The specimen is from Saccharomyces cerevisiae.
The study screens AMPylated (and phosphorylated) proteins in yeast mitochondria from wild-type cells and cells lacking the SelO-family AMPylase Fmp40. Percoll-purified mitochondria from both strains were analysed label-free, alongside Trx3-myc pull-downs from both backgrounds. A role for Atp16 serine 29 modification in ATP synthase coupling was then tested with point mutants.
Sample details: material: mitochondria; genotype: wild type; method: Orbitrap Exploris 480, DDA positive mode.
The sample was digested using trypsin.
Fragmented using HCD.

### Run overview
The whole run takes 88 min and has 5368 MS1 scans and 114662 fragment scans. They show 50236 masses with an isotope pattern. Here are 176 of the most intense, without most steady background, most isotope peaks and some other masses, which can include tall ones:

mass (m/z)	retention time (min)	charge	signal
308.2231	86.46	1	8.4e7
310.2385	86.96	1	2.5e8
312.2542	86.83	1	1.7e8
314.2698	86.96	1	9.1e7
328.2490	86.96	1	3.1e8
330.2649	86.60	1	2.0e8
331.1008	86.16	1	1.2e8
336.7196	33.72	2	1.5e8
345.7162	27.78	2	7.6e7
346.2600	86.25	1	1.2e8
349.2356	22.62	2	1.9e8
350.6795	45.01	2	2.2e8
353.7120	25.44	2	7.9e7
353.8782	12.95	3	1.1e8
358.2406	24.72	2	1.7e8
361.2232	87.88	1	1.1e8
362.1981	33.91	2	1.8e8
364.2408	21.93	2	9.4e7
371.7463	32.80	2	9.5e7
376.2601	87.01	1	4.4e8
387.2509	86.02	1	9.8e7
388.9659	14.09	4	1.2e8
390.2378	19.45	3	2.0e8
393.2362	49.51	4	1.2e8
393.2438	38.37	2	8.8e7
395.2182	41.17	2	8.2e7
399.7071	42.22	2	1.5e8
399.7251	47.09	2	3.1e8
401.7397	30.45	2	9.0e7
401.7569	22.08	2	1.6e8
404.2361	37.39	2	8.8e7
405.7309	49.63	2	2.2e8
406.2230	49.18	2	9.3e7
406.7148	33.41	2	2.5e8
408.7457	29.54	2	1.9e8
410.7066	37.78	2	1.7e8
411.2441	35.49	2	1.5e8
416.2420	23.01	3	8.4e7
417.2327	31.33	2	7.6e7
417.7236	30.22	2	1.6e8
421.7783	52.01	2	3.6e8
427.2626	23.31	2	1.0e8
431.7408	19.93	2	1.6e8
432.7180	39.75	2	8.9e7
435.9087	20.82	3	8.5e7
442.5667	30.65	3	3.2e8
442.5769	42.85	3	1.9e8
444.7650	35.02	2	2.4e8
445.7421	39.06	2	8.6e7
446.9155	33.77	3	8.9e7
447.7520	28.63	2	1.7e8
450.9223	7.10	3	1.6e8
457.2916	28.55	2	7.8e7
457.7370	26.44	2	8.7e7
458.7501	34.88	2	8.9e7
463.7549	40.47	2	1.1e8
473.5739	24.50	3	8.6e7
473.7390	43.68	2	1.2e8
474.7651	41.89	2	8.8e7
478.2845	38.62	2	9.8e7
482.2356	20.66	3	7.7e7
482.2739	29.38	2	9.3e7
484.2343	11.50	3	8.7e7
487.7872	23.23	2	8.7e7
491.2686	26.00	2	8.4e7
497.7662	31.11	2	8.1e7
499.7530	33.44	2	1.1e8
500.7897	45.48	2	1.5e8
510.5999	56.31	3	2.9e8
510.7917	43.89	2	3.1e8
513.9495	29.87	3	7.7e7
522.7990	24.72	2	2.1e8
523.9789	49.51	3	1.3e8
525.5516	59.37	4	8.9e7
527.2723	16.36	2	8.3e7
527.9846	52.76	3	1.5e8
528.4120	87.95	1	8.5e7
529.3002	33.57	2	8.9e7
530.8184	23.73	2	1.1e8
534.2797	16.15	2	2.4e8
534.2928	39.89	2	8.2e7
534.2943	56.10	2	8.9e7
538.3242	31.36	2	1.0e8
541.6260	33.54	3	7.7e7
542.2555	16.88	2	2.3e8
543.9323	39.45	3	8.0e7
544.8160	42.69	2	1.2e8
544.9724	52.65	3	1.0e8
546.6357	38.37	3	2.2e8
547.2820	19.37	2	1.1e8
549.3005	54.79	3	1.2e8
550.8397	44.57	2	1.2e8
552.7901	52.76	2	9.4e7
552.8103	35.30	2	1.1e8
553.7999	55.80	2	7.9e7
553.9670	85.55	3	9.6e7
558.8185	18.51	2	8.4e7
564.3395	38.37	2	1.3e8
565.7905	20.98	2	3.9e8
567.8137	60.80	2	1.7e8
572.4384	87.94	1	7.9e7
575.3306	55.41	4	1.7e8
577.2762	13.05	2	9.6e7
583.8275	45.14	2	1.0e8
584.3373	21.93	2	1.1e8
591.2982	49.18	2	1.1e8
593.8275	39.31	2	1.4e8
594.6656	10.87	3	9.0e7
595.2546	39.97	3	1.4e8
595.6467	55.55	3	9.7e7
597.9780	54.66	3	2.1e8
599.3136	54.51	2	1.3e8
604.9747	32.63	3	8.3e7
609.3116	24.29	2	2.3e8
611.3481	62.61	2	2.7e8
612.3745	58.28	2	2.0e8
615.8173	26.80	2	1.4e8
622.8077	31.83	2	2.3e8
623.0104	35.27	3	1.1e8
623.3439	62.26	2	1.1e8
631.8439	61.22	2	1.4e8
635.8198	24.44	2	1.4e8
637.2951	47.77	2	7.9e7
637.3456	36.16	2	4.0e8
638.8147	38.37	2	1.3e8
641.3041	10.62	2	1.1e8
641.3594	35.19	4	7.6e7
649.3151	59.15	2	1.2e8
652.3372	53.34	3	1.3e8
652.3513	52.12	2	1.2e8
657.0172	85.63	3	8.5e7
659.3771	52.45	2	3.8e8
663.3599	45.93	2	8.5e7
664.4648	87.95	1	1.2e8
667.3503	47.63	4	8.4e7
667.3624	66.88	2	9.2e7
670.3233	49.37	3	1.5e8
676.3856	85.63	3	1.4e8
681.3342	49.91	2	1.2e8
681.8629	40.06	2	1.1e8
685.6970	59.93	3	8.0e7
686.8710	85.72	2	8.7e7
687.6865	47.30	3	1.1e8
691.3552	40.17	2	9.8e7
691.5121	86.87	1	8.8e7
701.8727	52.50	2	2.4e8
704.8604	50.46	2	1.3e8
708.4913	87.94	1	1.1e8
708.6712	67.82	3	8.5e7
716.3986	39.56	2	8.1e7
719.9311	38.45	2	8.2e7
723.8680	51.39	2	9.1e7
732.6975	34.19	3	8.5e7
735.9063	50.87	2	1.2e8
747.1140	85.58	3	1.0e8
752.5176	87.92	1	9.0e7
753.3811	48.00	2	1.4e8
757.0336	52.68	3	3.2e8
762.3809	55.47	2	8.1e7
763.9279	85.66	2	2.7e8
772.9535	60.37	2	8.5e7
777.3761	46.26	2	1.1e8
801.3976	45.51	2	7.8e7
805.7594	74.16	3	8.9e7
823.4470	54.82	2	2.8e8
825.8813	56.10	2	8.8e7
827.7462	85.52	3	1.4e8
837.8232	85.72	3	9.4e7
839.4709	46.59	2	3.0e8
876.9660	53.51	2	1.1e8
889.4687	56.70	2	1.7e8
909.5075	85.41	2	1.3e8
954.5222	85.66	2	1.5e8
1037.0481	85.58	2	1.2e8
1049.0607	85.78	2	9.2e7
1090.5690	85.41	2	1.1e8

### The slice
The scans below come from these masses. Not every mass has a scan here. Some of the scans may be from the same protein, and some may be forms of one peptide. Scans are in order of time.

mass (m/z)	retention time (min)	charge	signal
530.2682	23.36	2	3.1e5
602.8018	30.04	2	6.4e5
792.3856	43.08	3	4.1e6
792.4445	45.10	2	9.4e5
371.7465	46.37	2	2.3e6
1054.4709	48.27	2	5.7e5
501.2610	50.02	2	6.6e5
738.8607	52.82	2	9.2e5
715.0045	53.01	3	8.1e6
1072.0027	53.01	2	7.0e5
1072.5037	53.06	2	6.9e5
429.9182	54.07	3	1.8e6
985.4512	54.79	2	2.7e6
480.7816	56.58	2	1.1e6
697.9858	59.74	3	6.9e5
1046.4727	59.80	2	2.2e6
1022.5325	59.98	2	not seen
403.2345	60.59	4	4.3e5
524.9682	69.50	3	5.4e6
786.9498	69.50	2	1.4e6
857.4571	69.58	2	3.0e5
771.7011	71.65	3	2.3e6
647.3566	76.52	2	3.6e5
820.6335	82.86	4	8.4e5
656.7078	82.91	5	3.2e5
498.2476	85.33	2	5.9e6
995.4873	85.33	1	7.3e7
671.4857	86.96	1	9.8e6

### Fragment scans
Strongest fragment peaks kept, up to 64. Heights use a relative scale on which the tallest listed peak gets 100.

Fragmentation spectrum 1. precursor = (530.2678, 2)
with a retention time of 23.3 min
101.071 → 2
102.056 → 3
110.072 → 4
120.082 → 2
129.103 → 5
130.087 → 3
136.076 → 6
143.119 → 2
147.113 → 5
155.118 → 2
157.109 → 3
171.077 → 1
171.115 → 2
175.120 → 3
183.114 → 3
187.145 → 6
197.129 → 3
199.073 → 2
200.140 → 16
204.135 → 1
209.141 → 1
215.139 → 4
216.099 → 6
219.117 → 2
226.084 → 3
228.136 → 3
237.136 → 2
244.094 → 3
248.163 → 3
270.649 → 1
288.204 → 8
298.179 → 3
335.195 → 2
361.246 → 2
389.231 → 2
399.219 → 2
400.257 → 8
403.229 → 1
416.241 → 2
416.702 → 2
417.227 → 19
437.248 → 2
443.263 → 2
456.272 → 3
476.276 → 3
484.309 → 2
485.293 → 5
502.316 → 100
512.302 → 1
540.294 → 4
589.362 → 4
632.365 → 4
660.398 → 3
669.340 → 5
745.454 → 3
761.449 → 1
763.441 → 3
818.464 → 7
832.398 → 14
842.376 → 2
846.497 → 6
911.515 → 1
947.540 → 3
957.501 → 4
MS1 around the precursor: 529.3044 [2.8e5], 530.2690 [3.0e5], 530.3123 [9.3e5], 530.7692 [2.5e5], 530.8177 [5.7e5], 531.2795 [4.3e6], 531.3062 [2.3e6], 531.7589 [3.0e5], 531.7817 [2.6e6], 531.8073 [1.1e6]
Call: NIYEHDLR
Match probability: 99%
From: Protein MSS51, mitochondrial (MSS51, P32335)
Labelled peaks: 175.120 y(1), 288.204 y(2), 403.229 y(3), 540.294 y(4), 270.649 y(4)^2+, 669.340 y(5), 832.398 y(6), 416.702 y(6)^2+, 228.136 b(2), 157.109 y(1)-H2O, 200.140 a(2), 102.056 immonium E, 110.072 immonium H, 136.076 immonium Y

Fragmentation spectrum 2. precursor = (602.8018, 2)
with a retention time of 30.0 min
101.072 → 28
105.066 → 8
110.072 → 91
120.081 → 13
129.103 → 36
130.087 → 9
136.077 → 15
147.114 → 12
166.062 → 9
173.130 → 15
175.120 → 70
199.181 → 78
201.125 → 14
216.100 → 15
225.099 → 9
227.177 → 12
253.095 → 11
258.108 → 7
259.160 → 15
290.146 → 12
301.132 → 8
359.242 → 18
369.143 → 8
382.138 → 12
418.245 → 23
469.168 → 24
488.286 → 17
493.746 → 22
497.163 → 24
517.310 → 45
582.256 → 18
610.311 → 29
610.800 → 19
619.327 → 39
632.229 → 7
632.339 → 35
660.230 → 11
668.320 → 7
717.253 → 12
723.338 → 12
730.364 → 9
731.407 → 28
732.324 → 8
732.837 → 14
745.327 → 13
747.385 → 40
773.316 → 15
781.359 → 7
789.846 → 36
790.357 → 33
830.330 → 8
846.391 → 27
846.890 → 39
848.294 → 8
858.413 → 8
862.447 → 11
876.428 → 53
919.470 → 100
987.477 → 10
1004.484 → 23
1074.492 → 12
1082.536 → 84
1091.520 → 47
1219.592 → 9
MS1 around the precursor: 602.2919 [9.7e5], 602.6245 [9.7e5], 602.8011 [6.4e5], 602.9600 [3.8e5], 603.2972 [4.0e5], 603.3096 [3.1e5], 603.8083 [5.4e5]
Call: ISQEQMEALR
Match probability: 90%
From: Required for respiratory growth protein 9, mitochondrial (RRG9, P40156)
Labelled peaks: 175.120 y(1), 359.242 y(3), 488.286 y(4), 619.327 y(5), 747.385 y(6), 876.428 y(7), 1004.484 y(8), 1091.520 y(9), 201.125 b(2), 730.364 y(6)-NH3, 858.413 y(7)-H2O, 493.746 y(8)-H2O^2+, 1074.492 y(9)-NH3, 173.130 a(2), 101.072 immonium Q
Probable second peptide in the scan: ILDEDHYGMVDVKDR (3+, m/z 602.29): 227.177 b(2), 290.146 y(2), 418.245 y(3), 517.310 y(4), 632.339 y(5), 723.338 b(6), 731.407 y(6), 862.447 y(7), 919.470 y(8), 1082.536 y(9), 1219.592 y(10)

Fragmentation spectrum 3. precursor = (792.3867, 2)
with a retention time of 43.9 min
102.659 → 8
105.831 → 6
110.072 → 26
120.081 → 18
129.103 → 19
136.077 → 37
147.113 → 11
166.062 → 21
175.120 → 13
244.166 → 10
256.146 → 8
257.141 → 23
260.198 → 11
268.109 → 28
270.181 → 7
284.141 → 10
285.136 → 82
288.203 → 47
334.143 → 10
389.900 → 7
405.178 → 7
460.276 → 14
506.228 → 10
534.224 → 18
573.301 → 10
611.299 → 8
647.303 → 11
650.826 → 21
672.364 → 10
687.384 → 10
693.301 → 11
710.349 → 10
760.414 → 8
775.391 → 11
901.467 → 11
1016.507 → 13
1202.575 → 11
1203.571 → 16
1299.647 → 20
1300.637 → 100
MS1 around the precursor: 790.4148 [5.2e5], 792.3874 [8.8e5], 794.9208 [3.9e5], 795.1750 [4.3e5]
Call: FHPWDQSPSVDLR
Match probability: 99%
From: Protein MSS51, mitochondrial (MSS51, P32335)
Labelled peaks: 175.120 y(1), 288.203 y(2), 901.467 y(8), 1016.507 y(9), 1202.575 y(10), 1299.647 y(11), 285.136 b(2), 710.349 y(12)-NH3^2+, 257.141 a(2), 110.072 immonium H, 120.081 immonium F, 1203.571 y(10) M+1

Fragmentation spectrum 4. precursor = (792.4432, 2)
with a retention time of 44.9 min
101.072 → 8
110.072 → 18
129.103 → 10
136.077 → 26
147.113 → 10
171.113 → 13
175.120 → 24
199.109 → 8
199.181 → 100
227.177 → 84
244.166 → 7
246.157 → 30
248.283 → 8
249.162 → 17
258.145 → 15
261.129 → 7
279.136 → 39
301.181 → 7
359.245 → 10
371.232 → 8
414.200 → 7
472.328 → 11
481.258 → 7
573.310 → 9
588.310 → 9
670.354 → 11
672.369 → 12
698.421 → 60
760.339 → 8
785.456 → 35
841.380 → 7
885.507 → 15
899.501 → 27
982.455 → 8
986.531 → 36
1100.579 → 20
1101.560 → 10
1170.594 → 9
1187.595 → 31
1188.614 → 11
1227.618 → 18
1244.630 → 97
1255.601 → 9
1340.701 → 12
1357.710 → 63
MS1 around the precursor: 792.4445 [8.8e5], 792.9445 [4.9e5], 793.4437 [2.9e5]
Call: IILGSNSNSPELIAR
Match probability: 99%
From: Required for respiratory growth protein 9, mitochondrial (RRG9, P40156)
Labelled peaks: 175.120 y(1), 246.157 y(2), 359.245 y(3), 472.328 y(4), 698.421 y(6), 785.456 y(7), 899.501 y(8), 986.531 y(9), 1100.579 y(10), 1187.595 y(11), 1244.630 y(12), 1357.710 y(13), 227.177 b(2), 1170.594 y(11)-NH3, 1227.618 y(12)-NH3, 1340.701 y(13)-NH3, 670.354 y(13)-H2O^2+, 199.181 a(2), 171.113 internal LG, 258.145 internal LGS, 371.232 internal ILGS

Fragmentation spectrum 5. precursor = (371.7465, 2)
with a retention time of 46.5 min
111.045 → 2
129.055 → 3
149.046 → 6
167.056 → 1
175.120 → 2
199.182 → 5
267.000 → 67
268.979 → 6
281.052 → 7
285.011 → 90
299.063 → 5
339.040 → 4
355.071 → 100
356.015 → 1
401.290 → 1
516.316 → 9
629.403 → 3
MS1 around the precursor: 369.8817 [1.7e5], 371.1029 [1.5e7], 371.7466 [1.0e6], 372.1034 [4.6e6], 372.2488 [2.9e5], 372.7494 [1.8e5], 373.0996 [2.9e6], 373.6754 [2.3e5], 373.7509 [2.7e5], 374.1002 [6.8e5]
Call: no peptide assigned

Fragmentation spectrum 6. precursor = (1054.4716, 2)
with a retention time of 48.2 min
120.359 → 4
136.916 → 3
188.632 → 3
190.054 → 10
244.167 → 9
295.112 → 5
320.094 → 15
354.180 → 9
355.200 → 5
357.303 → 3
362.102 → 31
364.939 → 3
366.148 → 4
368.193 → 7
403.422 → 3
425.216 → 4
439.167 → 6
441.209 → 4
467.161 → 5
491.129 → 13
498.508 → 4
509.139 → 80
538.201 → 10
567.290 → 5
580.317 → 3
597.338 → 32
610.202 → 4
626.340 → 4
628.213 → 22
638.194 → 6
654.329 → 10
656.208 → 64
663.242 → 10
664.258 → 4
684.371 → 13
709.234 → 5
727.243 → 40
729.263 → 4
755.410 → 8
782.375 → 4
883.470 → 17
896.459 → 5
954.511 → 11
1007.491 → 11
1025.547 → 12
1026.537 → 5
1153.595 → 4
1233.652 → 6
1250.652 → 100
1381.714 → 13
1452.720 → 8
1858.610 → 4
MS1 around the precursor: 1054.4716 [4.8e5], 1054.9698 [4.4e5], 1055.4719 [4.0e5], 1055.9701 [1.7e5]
Call: [+42.0106]-M[+15.9949]DGM[+15.9949]FAMPGAAAGAASPQQPK
Match probability: 99%
From: Mitochondrial import receptor subunit TOM6 (TOM6, P33448)
Labelled peaks: 244.167 y(2), 597.338 y(5), 684.371 y(6), 755.410 y(7), 883.470 y(9), 954.511 y(10), 1025.547 y(11), 1153.595 y(13), 1250.652 y(14), 1381.714 y(15), 1452.720 y(16), 190.054 b(1), 362.102 b(3), 509.139 b(4), 656.208 b(5), 727.243 b(6), 355.200 y(3)-NH3, 580.317 y(5)-NH3, 491.129 b(4)-H2O, 638.194 b(5)-H2O, 709.234 b(6)-H2O, 628.213 a(5), 295.112 internal M[+15.9949]F, 320.094 internal DGM[+15.9949], 354.180 internal PQQ, 366.148 internal M[+15.9949]FA, 368.193 internal PGAAA, 425.216 internal PGAAAG, 441.209 internal SPQQ, 467.161 internal DGM[+15.9949]F

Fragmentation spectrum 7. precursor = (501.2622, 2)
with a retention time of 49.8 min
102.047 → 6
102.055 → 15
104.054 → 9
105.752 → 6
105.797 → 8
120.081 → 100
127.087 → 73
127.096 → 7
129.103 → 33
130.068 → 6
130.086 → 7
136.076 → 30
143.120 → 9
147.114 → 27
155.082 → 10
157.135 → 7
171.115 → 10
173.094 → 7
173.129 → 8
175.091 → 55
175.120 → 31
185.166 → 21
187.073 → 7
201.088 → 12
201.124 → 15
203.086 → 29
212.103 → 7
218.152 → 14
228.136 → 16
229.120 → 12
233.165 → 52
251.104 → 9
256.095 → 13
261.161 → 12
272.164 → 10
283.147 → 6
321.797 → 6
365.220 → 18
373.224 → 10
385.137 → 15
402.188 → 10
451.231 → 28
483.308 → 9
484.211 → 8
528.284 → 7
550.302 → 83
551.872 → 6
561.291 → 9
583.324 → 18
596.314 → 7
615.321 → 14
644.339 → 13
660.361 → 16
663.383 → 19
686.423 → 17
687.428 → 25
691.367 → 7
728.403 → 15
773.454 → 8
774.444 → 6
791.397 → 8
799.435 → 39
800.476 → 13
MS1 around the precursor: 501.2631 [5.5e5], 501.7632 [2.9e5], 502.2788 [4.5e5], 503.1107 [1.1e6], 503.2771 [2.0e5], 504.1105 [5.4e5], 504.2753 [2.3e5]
Call: AMALSYFAK
Match probability: 99%
From: Non-selective voltage-gated ion channel 1 (POR1, P04840)
Labelled peaks: 147.114 y(1), 218.152 y(2), 365.220 y(3), 528.284 y(4), 615.321 y(5), 728.403 y(6), 799.435 y(7), 203.086 b(2), 129.103 y(1)-H2O, 130.086 y(1)-NH3, 201.124 y(2)-NH3, 175.091 a(2), 272.164 internal ALS, 104.054 immonium M, 120.081 immonium F, 136.076 immonium Y

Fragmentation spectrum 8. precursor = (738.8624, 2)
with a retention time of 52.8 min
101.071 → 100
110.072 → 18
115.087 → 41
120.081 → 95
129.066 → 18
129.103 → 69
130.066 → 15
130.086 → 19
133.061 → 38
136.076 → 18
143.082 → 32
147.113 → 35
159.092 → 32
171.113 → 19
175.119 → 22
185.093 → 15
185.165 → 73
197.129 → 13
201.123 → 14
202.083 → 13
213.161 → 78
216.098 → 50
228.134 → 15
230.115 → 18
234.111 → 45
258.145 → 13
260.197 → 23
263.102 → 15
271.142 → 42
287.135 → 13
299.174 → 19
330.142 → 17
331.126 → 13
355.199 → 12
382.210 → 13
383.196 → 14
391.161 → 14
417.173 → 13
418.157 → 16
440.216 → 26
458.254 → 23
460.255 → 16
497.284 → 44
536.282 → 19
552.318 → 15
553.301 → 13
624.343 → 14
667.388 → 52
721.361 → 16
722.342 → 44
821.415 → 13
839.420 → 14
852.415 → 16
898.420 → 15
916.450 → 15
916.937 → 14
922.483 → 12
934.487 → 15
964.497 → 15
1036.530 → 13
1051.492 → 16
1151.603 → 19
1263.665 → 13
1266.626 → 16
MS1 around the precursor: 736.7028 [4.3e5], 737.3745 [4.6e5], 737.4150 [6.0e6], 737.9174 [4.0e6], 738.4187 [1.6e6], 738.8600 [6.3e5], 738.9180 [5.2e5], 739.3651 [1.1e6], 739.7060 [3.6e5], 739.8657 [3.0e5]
Call: QTGLGLTQGWSNTN
Match probability: 80%
From: Non-selective voltage-gated ion channel 1 (POR1, P04840), if the peptide is right
Labelled peaks: 133.061 y(1), 234.111 y(2), 230.115 b(2), 287.135 b(3), 216.098 y(2)-H2O, 330.142 y(3)-H2O, 331.126 y(3)-NH3, 417.173 y(4)-H2O, 418.157 y(4)-NH3, 382.210 b(4)-H2O, 383.196 b(4)-NH3, 440.216 b(5)-NH3, 552.318 b(6)-H2O, 553.301 b(6)-NH3, 839.420 b(9)-NH3, 101.071 a(1), 228.134 internal GLG, 159.092 immonium W

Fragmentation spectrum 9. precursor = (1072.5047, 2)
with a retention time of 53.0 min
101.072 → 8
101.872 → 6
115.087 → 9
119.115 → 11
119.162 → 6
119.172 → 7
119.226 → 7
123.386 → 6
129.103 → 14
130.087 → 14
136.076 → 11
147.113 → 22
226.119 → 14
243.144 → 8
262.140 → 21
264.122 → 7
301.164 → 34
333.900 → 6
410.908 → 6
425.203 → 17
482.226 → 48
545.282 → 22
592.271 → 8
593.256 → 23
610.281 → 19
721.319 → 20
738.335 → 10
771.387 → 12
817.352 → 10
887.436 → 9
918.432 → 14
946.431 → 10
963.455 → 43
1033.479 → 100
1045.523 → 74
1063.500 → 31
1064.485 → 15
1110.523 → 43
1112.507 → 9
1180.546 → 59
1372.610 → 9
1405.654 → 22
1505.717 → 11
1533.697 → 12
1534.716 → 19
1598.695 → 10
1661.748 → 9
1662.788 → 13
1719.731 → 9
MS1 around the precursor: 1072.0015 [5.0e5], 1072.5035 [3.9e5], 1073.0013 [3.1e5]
Call: SGRPFPEFDFPQQQGYDK as its M+1 isotope
Match probability: 99%
From: Protein MSS51, mitochondrial (MSS51, P32335)
Labelled peaks: 147.113 y(1), 262.140 y(2), 425.203 y(3), 482.226 y(4), 610.281 y(5), 738.335 y(6), 963.455 y(8), 1110.523 y(9), 1372.610 y(11), 1598.695 y(13), 301.164 b(3), 545.282 b(5), 771.387 b(7), 918.432 b(8), 1033.479 b(9), 1180.546 b(10), 1405.654 b(12), 1533.697 b(13), 1661.748 b(14), 129.103 y(1)-H2O, 130.087 y(1)-NH3, 592.271 y(5)-H2O, 593.256 y(5)-NH3, 721.319 y(6)-NH3, 946.431 y(8)-NH3, 1505.717 a(13), 1063.500 precursor-NH3^2+, 226.119 internal PQ, 101.072 immonium Q, 136.076 immonium Y

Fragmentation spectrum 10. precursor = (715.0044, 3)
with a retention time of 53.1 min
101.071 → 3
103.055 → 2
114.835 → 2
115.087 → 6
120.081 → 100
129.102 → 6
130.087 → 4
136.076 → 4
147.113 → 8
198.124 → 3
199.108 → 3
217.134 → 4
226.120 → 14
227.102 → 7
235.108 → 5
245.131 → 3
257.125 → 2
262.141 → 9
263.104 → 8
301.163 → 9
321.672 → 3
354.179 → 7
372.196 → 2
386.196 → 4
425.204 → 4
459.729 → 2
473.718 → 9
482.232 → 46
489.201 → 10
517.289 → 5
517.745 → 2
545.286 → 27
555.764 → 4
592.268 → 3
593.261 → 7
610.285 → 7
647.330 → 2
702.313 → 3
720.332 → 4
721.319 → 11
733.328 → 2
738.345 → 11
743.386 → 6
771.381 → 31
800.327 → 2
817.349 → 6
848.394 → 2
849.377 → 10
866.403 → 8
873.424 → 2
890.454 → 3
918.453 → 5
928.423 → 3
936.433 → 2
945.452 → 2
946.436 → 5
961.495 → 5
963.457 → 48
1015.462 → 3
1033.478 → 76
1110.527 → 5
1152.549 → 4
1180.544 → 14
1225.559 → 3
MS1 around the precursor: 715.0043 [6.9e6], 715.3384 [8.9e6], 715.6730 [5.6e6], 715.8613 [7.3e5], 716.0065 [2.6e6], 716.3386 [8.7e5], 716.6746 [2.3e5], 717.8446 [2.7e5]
Call: SGRPFPEFDFPQQQGYDK
Match probability: 99%
From: Protein MSS51, mitochondrial (MSS51, P32335)
Labelled peaks: 147.113 y(1), 262.141 y(2), 425.204 y(3), 482.232 y(4), 610.285 y(5), 738.345 y(6), 866.403 y(7), 963.457 y(8), 1110.527 y(9), 555.764 y(9)^2+, 1225.559 y(10), 301.163 b(3), 545.286 b(5), 321.672 b(6)^2+, 771.381 b(7), 386.196 b(7)^2+, 918.453 b(8), 459.729 b(8)^2+, 1033.478 b(9), 1180.544 b(10), 129.102 y(1)-H2O, 130.087 y(1)-NH3, 593.261 y(5)-NH3, 720.332 y(6)-H2O, 721.319 y(6)-NH3, 848.394 y(7)-H2O, 849.377 y(7)-NH3, 945.452 y(8)-H2O, 946.436 y(8)-NH3, 473.718 y(8)-NH3^2+, 1015.462 b(9)-H2O, 517.289 a(5), 743.386 a(7), 890.454 a(8), 1152.549 a(10), 198.124 internal PQ-CO, 199.108 internal PE-CO, 217.134 internal PF-CO, 226.120 internal PQ, 227.102 internal PE, 235.108 internal FD-CO, 245.131 internal PF, 257.125 internal QQ, 263.104 internal FD, 354.179 internal PQQ, 489.201 internal PEFD, 733.328 internal PFPEFD, 101.071 immonium Q, 120.081 immonium F, 136.076 immonium Y

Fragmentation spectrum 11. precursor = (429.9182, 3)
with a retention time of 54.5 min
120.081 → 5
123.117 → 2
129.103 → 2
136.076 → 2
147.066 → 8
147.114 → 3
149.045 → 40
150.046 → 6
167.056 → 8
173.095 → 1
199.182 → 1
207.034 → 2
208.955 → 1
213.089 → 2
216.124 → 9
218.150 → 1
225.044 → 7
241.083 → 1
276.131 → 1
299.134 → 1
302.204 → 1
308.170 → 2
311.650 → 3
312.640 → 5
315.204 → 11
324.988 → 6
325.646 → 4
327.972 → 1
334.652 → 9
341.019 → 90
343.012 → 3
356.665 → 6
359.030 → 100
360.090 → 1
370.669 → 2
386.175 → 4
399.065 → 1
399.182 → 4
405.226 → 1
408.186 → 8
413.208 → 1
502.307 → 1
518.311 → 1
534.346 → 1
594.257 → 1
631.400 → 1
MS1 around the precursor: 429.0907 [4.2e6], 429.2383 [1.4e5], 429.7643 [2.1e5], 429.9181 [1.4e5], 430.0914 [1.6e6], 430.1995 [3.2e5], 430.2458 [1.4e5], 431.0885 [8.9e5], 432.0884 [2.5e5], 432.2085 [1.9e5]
Call: no peptide assigned

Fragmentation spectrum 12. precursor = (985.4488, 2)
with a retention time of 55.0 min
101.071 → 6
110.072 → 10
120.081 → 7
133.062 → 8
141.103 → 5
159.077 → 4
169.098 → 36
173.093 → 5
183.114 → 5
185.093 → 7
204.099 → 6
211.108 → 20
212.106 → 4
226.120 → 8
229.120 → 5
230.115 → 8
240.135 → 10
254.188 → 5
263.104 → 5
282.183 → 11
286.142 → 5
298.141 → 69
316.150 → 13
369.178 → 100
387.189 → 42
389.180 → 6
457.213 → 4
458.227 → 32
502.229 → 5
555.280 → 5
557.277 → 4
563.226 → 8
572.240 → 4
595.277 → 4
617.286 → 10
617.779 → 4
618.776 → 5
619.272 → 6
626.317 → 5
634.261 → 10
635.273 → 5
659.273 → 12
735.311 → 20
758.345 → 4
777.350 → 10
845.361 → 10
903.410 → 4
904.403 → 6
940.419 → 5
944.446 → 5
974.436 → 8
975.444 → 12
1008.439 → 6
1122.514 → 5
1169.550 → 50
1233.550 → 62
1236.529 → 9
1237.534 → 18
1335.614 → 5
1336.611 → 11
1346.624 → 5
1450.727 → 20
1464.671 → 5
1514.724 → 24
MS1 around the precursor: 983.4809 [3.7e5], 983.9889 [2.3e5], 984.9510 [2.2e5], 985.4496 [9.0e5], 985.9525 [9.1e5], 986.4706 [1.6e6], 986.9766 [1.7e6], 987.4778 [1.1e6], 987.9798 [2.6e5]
Call: DFYHATPAAFDVQTTTAN
Match probability: 90%
From: Non-selective voltage-gated ion channel 1 (POR1, P04840)
Labelled peaks: 133.062 y(1), 204.099 y(2), 263.104 b(2), 563.226 b(4), 634.261 b(5), 735.311 b(6), 903.410 b(8), 974.436 b(9), 1236.529 b(11), 618.776 b(11)^2+, 1335.614 b(12), 617.286 y(6)-H2O, 101.071 immonium Q, 110.072 immonium H, 120.081 immonium F, 619.272 b(11)^2+ M+1

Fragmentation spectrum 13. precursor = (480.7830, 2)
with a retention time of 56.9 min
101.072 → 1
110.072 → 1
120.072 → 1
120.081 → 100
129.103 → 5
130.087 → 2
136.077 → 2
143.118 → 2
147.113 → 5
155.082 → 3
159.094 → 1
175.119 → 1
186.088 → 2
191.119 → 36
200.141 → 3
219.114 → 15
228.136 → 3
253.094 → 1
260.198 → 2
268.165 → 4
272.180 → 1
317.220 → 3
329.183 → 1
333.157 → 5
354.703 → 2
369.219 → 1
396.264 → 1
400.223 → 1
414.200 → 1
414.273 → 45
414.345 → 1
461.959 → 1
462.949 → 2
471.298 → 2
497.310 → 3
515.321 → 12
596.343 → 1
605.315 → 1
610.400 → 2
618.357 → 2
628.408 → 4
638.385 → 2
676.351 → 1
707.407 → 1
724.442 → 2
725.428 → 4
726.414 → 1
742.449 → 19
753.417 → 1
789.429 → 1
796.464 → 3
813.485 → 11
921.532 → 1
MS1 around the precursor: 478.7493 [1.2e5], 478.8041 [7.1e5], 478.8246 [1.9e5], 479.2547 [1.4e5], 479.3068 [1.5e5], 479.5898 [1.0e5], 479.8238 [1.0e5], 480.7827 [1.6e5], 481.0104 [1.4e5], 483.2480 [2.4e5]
Call: FANLTPGLK
Match probability: 99%
From: Non-selective voltage-gated ion channel 1 (POR1, P04840)
Labelled peaks: 147.113 y(1), 260.198 y(2), 317.220 y(3), 414.273 y(4), 515.321 y(5), 628.408 y(6), 742.449 y(7), 813.485 y(8), 219.114 b(2), 333.157 b(3), 129.103 y(1)-H2O, 130.087 y(1)-NH3, 396.264 y(4)-H2O, 497.310 y(5)-H2O, 610.400 y(6)-H2O, 724.442 y(7)-H2O, 725.428 y(7)-NH3, 796.464 y(8)-NH3, 191.119 a(2), 155.082 internal PG, 186.088 internal AN, 200.141 internal NL-CO, 228.136 internal NL, 268.165 internal PGL, 329.183 internal NLT, 400.223 internal ANLT, 120.081 immonium F

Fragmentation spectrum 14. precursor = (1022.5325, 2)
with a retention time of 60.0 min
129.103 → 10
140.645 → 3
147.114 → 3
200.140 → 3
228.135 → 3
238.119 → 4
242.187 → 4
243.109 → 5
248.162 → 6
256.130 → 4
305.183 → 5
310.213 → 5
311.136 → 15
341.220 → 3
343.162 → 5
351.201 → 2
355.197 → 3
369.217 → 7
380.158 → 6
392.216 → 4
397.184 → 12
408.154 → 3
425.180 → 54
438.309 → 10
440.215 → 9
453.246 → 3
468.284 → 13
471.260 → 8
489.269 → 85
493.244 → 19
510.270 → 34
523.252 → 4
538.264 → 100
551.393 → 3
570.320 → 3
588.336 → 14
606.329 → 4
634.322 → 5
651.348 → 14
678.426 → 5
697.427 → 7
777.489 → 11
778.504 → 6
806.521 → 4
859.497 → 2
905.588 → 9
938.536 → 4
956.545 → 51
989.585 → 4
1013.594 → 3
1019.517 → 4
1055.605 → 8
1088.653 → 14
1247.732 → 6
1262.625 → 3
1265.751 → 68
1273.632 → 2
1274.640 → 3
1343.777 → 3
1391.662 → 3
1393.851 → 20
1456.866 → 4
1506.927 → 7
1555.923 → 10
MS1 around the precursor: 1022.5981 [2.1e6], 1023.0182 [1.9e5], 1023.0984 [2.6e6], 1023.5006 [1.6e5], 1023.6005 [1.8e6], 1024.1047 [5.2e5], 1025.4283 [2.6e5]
Call: [-17.0265]-QTGLGLTQGWSNTNNLKTK
Match probability: 35%
From: a variant or close relative of Non-selective voltage-gated ion channel 1 (POR1, P04840), if the peptide is right
Labelled peaks: 147.114 y(1), 248.162 y(2), 510.270 y(9)^2+, 1262.625 y(11), 440.215 b(5), 129.103 y(1)-H2O

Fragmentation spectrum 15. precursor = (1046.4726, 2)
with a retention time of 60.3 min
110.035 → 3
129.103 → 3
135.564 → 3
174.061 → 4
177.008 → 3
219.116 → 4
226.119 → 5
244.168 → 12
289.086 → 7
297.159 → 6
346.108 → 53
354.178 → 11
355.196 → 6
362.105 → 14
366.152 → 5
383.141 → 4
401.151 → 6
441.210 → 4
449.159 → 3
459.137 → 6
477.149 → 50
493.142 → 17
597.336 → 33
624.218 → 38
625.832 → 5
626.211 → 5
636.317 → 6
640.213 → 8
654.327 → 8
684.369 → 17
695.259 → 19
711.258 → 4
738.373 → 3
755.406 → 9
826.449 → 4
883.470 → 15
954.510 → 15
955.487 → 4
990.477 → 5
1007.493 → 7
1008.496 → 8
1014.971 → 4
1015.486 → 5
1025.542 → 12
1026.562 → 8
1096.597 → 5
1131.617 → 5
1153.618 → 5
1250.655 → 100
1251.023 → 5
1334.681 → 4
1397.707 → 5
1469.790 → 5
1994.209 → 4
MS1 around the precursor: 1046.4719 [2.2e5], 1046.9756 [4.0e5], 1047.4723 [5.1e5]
Against scan 6, this peptide measures about 16.00 Da lighter. The peaks in common include scan 6's y(5), y(6), y(7), y(9), y(10), y(11), y(13) and y(14). Shifted by that mass: that scan's b(1) to 174.061, b(3) to 346.108.
Call: [+42.0106]-MDGMFAM[+15.9949]PGAAAGAASPQQPK
Match probability: 99%
From: Mitochondrial import receptor subunit TOM6 (TOM6, P33448)
Labelled peaks: 244.168 y(2), 597.336 y(5), 684.369 y(6), 755.406 y(7), 826.449 y(8), 883.470 y(9), 954.510 y(10), 1025.542 y(11), 1096.597 y(12), 1153.618 y(13), 1250.655 y(14), 625.832 y(14)^2+, 1397.707 y(15), 174.061 b(1), 289.086 b(2), 346.108 b(3), 477.149 b(4), 624.218 b(5), 695.259 b(6), 129.103 y(1)-H2O, 355.196 y(3)-NH3, 738.373 y(7)-NH3, 459.137 b(4)-H2O, 219.116 internal FA, 226.119 internal PQ, 297.159 internal PGAA, 354.178 internal PQQ, 366.152 internal FAM[+15.9949], 441.210 internal SPQQ

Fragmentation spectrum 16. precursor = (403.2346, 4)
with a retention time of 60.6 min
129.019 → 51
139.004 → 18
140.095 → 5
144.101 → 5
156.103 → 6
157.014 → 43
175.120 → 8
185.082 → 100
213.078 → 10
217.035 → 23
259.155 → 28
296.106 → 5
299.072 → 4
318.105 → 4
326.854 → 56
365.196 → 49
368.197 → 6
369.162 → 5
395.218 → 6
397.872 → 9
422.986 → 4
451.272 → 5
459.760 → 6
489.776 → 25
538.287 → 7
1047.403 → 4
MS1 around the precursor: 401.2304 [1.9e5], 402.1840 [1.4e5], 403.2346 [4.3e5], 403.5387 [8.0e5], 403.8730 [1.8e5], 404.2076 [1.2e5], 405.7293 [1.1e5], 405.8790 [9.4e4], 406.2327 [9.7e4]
Call: none found

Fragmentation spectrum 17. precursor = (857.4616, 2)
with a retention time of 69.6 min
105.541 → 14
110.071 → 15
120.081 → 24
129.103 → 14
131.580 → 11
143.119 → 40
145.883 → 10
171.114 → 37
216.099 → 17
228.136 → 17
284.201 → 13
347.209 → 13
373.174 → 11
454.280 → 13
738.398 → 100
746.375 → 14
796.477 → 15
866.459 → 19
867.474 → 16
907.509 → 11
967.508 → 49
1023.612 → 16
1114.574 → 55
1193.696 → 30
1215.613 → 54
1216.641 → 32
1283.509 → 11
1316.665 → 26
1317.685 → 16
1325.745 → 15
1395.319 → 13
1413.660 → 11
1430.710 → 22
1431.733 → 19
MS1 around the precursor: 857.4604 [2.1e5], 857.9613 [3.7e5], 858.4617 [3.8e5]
Call: AVLNTTFTQPFFTAR
Match probability: 90%
From: Non-selective voltage-gated ion channel 1 (POR1, P04840)
Labelled peaks: 347.209 y(3), 738.398 y(6), 866.459 y(7), 967.508 y(8), 1114.574 y(9), 1215.613 y(10), 1316.665 y(11), 1430.710 y(12), 171.114 b(2), 284.201 b(3), 143.119 a(2), 216.099 internal NT, 228.136 internal LN, 120.081 immonium F

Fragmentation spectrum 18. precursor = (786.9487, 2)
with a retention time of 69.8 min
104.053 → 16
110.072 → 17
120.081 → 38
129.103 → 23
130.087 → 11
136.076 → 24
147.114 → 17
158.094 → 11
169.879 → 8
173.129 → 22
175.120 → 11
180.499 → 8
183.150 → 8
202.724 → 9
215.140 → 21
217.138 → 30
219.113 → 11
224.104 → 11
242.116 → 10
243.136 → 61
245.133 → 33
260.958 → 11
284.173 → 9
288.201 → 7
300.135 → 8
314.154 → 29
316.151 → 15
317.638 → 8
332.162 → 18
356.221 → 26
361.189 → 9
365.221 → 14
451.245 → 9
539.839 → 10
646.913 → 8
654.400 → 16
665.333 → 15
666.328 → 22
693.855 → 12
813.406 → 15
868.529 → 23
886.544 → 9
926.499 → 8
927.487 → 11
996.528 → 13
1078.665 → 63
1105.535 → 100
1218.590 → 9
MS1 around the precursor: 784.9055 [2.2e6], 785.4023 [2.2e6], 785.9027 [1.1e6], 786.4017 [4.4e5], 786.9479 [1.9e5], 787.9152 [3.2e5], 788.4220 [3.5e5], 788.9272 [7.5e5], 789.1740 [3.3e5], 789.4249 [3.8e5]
Call: MLSYPITIGSLLHK
Match probability: 99%
From: Protein MSS51, mitochondrial (MSS51, P32335)
Labelled peaks: 147.114 y(1), 284.173 y(2), 654.400 y(6), 868.529 y(8), 1078.665 y(10), 539.839 y(10)^2+, 245.133 b(2), 332.162 b(3), 129.103 y(1)-H2O, 130.087 y(1)-NH3, 314.154 b(3)-H2O, 217.138 a(2), 104.053 immonium M, 110.072 immonium H, 136.076 immonium Y

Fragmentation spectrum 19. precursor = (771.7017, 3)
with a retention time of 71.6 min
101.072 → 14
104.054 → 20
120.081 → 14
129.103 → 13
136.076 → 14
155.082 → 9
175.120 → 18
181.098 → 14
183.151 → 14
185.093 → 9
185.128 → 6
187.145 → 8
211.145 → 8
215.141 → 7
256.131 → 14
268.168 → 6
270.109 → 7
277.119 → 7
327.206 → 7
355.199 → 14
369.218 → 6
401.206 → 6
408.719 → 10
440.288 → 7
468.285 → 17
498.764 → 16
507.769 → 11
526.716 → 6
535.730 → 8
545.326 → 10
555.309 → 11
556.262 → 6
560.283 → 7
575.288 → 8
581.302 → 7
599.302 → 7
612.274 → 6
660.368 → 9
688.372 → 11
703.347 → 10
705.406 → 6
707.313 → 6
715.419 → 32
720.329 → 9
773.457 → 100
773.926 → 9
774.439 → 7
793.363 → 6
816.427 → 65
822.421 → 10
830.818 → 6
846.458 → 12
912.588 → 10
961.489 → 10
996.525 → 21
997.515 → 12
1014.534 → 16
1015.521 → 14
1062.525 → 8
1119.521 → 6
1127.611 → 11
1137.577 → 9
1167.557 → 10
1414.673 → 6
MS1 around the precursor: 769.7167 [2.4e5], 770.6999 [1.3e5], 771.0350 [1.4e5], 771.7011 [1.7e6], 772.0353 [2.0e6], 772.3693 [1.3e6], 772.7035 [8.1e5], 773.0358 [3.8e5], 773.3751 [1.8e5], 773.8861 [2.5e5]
Call: unidentified

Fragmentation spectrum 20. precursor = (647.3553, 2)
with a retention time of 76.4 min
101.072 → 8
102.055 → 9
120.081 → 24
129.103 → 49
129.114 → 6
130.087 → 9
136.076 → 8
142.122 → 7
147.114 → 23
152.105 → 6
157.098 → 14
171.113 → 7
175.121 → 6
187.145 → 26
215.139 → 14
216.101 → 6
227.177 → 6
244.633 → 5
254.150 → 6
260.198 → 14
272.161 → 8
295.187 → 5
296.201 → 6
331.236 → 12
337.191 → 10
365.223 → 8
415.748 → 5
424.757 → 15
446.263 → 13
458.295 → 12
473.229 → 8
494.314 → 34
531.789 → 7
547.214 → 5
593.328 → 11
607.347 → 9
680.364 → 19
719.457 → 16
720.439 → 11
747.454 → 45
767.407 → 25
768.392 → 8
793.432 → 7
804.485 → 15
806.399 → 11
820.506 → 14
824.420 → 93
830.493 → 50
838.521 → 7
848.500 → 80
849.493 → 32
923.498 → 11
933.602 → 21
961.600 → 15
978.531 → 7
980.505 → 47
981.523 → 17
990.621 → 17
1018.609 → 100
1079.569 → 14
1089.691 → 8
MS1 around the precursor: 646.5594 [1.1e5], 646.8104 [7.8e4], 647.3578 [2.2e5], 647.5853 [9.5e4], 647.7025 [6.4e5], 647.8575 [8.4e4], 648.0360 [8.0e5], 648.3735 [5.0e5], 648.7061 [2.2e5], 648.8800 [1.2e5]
Call: VTLGVGSSFDALK
Match probability: 90%
From: Non-selective voltage-gated ion channel 1 (POR1, P04840)
Labelled peaks: 147.114 y(1), 260.198 y(2), 331.236 y(3), 446.263 y(4), 593.328 y(5), 680.364 y(6), 824.420 y(8), 980.505 y(10), 129.103 y(1)-H2O, 130.087 y(1)-NH3, 296.201 b(3)-H2O, 254.150 internal TLG-H2O, 272.161 internal TLG, 120.081 immonium F

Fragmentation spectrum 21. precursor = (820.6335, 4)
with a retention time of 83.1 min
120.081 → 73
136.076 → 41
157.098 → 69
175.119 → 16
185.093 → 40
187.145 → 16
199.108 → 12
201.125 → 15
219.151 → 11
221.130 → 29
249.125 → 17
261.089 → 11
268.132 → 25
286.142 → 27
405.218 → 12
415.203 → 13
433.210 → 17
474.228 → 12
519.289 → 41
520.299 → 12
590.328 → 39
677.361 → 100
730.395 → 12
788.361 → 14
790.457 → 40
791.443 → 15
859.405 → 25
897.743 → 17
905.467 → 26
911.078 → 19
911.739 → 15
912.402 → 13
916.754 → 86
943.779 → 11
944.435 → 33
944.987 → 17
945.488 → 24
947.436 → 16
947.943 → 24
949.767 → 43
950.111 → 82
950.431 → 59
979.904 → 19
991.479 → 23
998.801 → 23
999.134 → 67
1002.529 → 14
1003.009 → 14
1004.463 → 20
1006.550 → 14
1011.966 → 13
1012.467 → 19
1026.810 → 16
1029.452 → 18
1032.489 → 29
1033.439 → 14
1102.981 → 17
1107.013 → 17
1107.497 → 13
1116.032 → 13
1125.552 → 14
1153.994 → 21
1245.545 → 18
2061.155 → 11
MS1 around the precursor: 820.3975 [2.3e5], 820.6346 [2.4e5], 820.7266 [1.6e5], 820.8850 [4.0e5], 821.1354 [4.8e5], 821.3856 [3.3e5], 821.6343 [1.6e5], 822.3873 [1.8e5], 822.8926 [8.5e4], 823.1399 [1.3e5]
Call: SPTFVGDLTMAHEGIVGGAEFGYDISAGSISR with a potassium ion in place of a proton (+37.956 Da); the site is not settled
Match probability: 90%
From: Non-selective voltage-gated ion channel 1 (POR1, P04840)
Labelled peaks: 175.119 y(1), 519.289 y(5), 590.328 y(6), 677.361 y(7), 790.457 y(8), 905.467 y(9), 1125.552 y(11), 947.436 y(19)^2+, 1011.966 y(20)^2+, 1116.032 y(22)^2+, 859.405 y(25)^3+, 897.743 y(26)^3+, 916.754 y(27)^3+, 949.767 y(28)^3+, 998.801 y(29)^3+, 1032.489 y(30)^3+, 185.093 b(2), 286.142 b(3), 433.210 b(4), 1004.463 b(20)^2+, 1245.545 b(24)^2+, 1107.013 y(22)-H2O^2+, 1107.497 y(22)-NH3^2+, 268.132 b(3)-H2O, 415.203 b(4)-H2O, 157.098 a(2), 405.218 a(4), 199.108 internal PT, 201.125 internal IS, 221.130 internal TF-CO, 249.125 internal TF, 120.081 immonium F, 136.076 immonium Y, 947.943 y(19)^2+ M+1, 999.134 y(29)^3+ M+1, 1012.467 y(20)^2+ M+1

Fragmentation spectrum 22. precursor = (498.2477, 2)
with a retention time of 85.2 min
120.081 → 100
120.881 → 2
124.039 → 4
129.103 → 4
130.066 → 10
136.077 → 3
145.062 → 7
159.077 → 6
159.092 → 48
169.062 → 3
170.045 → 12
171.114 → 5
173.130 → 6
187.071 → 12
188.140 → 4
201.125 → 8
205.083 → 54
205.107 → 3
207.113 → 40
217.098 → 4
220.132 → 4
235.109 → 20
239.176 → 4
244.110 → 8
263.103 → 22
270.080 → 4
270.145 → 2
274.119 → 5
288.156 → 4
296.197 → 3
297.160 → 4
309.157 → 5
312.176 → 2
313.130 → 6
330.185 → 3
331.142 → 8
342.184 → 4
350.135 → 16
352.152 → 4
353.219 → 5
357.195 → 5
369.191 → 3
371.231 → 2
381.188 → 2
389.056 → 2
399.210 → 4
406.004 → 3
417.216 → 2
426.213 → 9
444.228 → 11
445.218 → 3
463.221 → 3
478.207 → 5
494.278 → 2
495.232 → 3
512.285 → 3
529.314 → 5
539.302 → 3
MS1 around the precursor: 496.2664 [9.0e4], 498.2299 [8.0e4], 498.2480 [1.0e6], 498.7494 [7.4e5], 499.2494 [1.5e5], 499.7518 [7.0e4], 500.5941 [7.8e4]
Call: LGWSLSFDA
Match probability: 99%
From: Non-selective voltage-gated ion channel 1 (POR1, P04840)
Labelled peaks: 205.083 y(2), 352.152 y(3), 171.114 b(2), 357.195 b(3), 444.228 b(4), 187.071 y(2)-H2O, 426.213 b(4)-H2O, 539.302 b(5)-H2O, 173.130 internal SL-CO, 201.125 internal SL, 207.113 internal SF-CO, 217.098 internal SF-H2O, 235.109 internal SF, 244.110 internal GW, 263.103 internal FD, 270.145 internal SLS-H2O, 274.119 internal WS, 288.156 internal SLS, 313.130 internal GWS-H2O, 331.142 internal GWS, 350.135 internal SFD, 463.221 internal LSFD, 120.081 immonium F, 159.092 immonium W

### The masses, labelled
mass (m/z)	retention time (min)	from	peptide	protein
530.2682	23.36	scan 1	NIYEHDLR	MSS51
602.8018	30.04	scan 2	ISQEQMEALR	RRG9
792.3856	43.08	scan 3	FHPWDQSPSVDLR	MSS51
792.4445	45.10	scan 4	IILGSNSNSPELIAR	RRG9
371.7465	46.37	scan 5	unlabelled	-
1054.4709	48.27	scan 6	[+42.0106]-M[+15.9949]DGM[+15.9949]FAMPGAAAGAASPQQPK	TOM6
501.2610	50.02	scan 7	AMALSYFAK	POR1
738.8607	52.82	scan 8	QTGLGLTQGWSNTN (uncertain)	POR1, if the peptide is right
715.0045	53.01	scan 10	SGRPFPEFDFPQQQGYDK	MSS51
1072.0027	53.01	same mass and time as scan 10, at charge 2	SGRPFPEFDFPQQQGYDK	MSS51
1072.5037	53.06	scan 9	SGRPFPEFDFPQQQGYDK as its M+1 isotope	MSS51
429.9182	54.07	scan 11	unlabelled	-
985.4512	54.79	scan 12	DFYHATPAAFDVQTTTAN	POR1
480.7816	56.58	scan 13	FANLTPGLK	POR1
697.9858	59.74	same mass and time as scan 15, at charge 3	[+42.0106]-MDGMFAM[+15.9949]PGAAAGAASPQQPK	TOM6
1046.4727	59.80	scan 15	[+42.0106]-MDGMFAM[+15.9949]PGAAAGAASPQQPK	TOM6
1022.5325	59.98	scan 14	[-17.0265]-QTGLGLTQGWSNTNNLKTK (only a guess)	a variant or close relative of POR1, if the peptide is right
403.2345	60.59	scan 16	unlabelled	-
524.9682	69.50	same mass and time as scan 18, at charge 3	MLSYPITIGSLLHK	MSS51
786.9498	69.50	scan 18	MLSYPITIGSLLHK	MSS51
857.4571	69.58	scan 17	AVLNTTFTQPFFTAR	POR1
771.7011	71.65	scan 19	unlabelled	-
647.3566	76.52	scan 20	VTLGVGSSFDALK	POR1
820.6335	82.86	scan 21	SPTFVGDLTMAHEGIVGGAEFGYDISAGSISR and a potassium ion in place of a proton (+37.956 Da), position not fixed by the fragments	POR1
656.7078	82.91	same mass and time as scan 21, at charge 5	SPTFVGDLTMAHEGIVGGAEFGYDISAGSISR and a potassium ion in place of a proton (+37.956 Da), position not fixed by the fragments	POR1
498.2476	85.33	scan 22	LGWSLSFDA	POR1
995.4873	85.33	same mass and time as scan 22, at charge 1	LGWSLSFDA	POR1
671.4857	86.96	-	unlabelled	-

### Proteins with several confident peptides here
- Scans 1, 3, 9, 10 and 18: 4 peptides of Protein MSS51, mitochondrial (MSS51, P32335). These scans cover residues 61-73, 129-154 and 185-198 of its 436 residues.
- Scans 2 and 4: 2 peptides of Required for respiratory growth protein 9, mitochondrial (RRG9, P40156). These scans cover residues 81-90 and 167-181 of its 214 residues.
- Scans 7, 12, 13, 17, 20, 21 and 22: 7 peptides of Non-selective voltage-gated ion channel 1 (POR1, P04840). These scans cover residues 20-37, 87-95, 110-124, 133-164, 166-174, 255-267 and 275-283 of its 283 residues. Scans 8 and 14 may belong here too.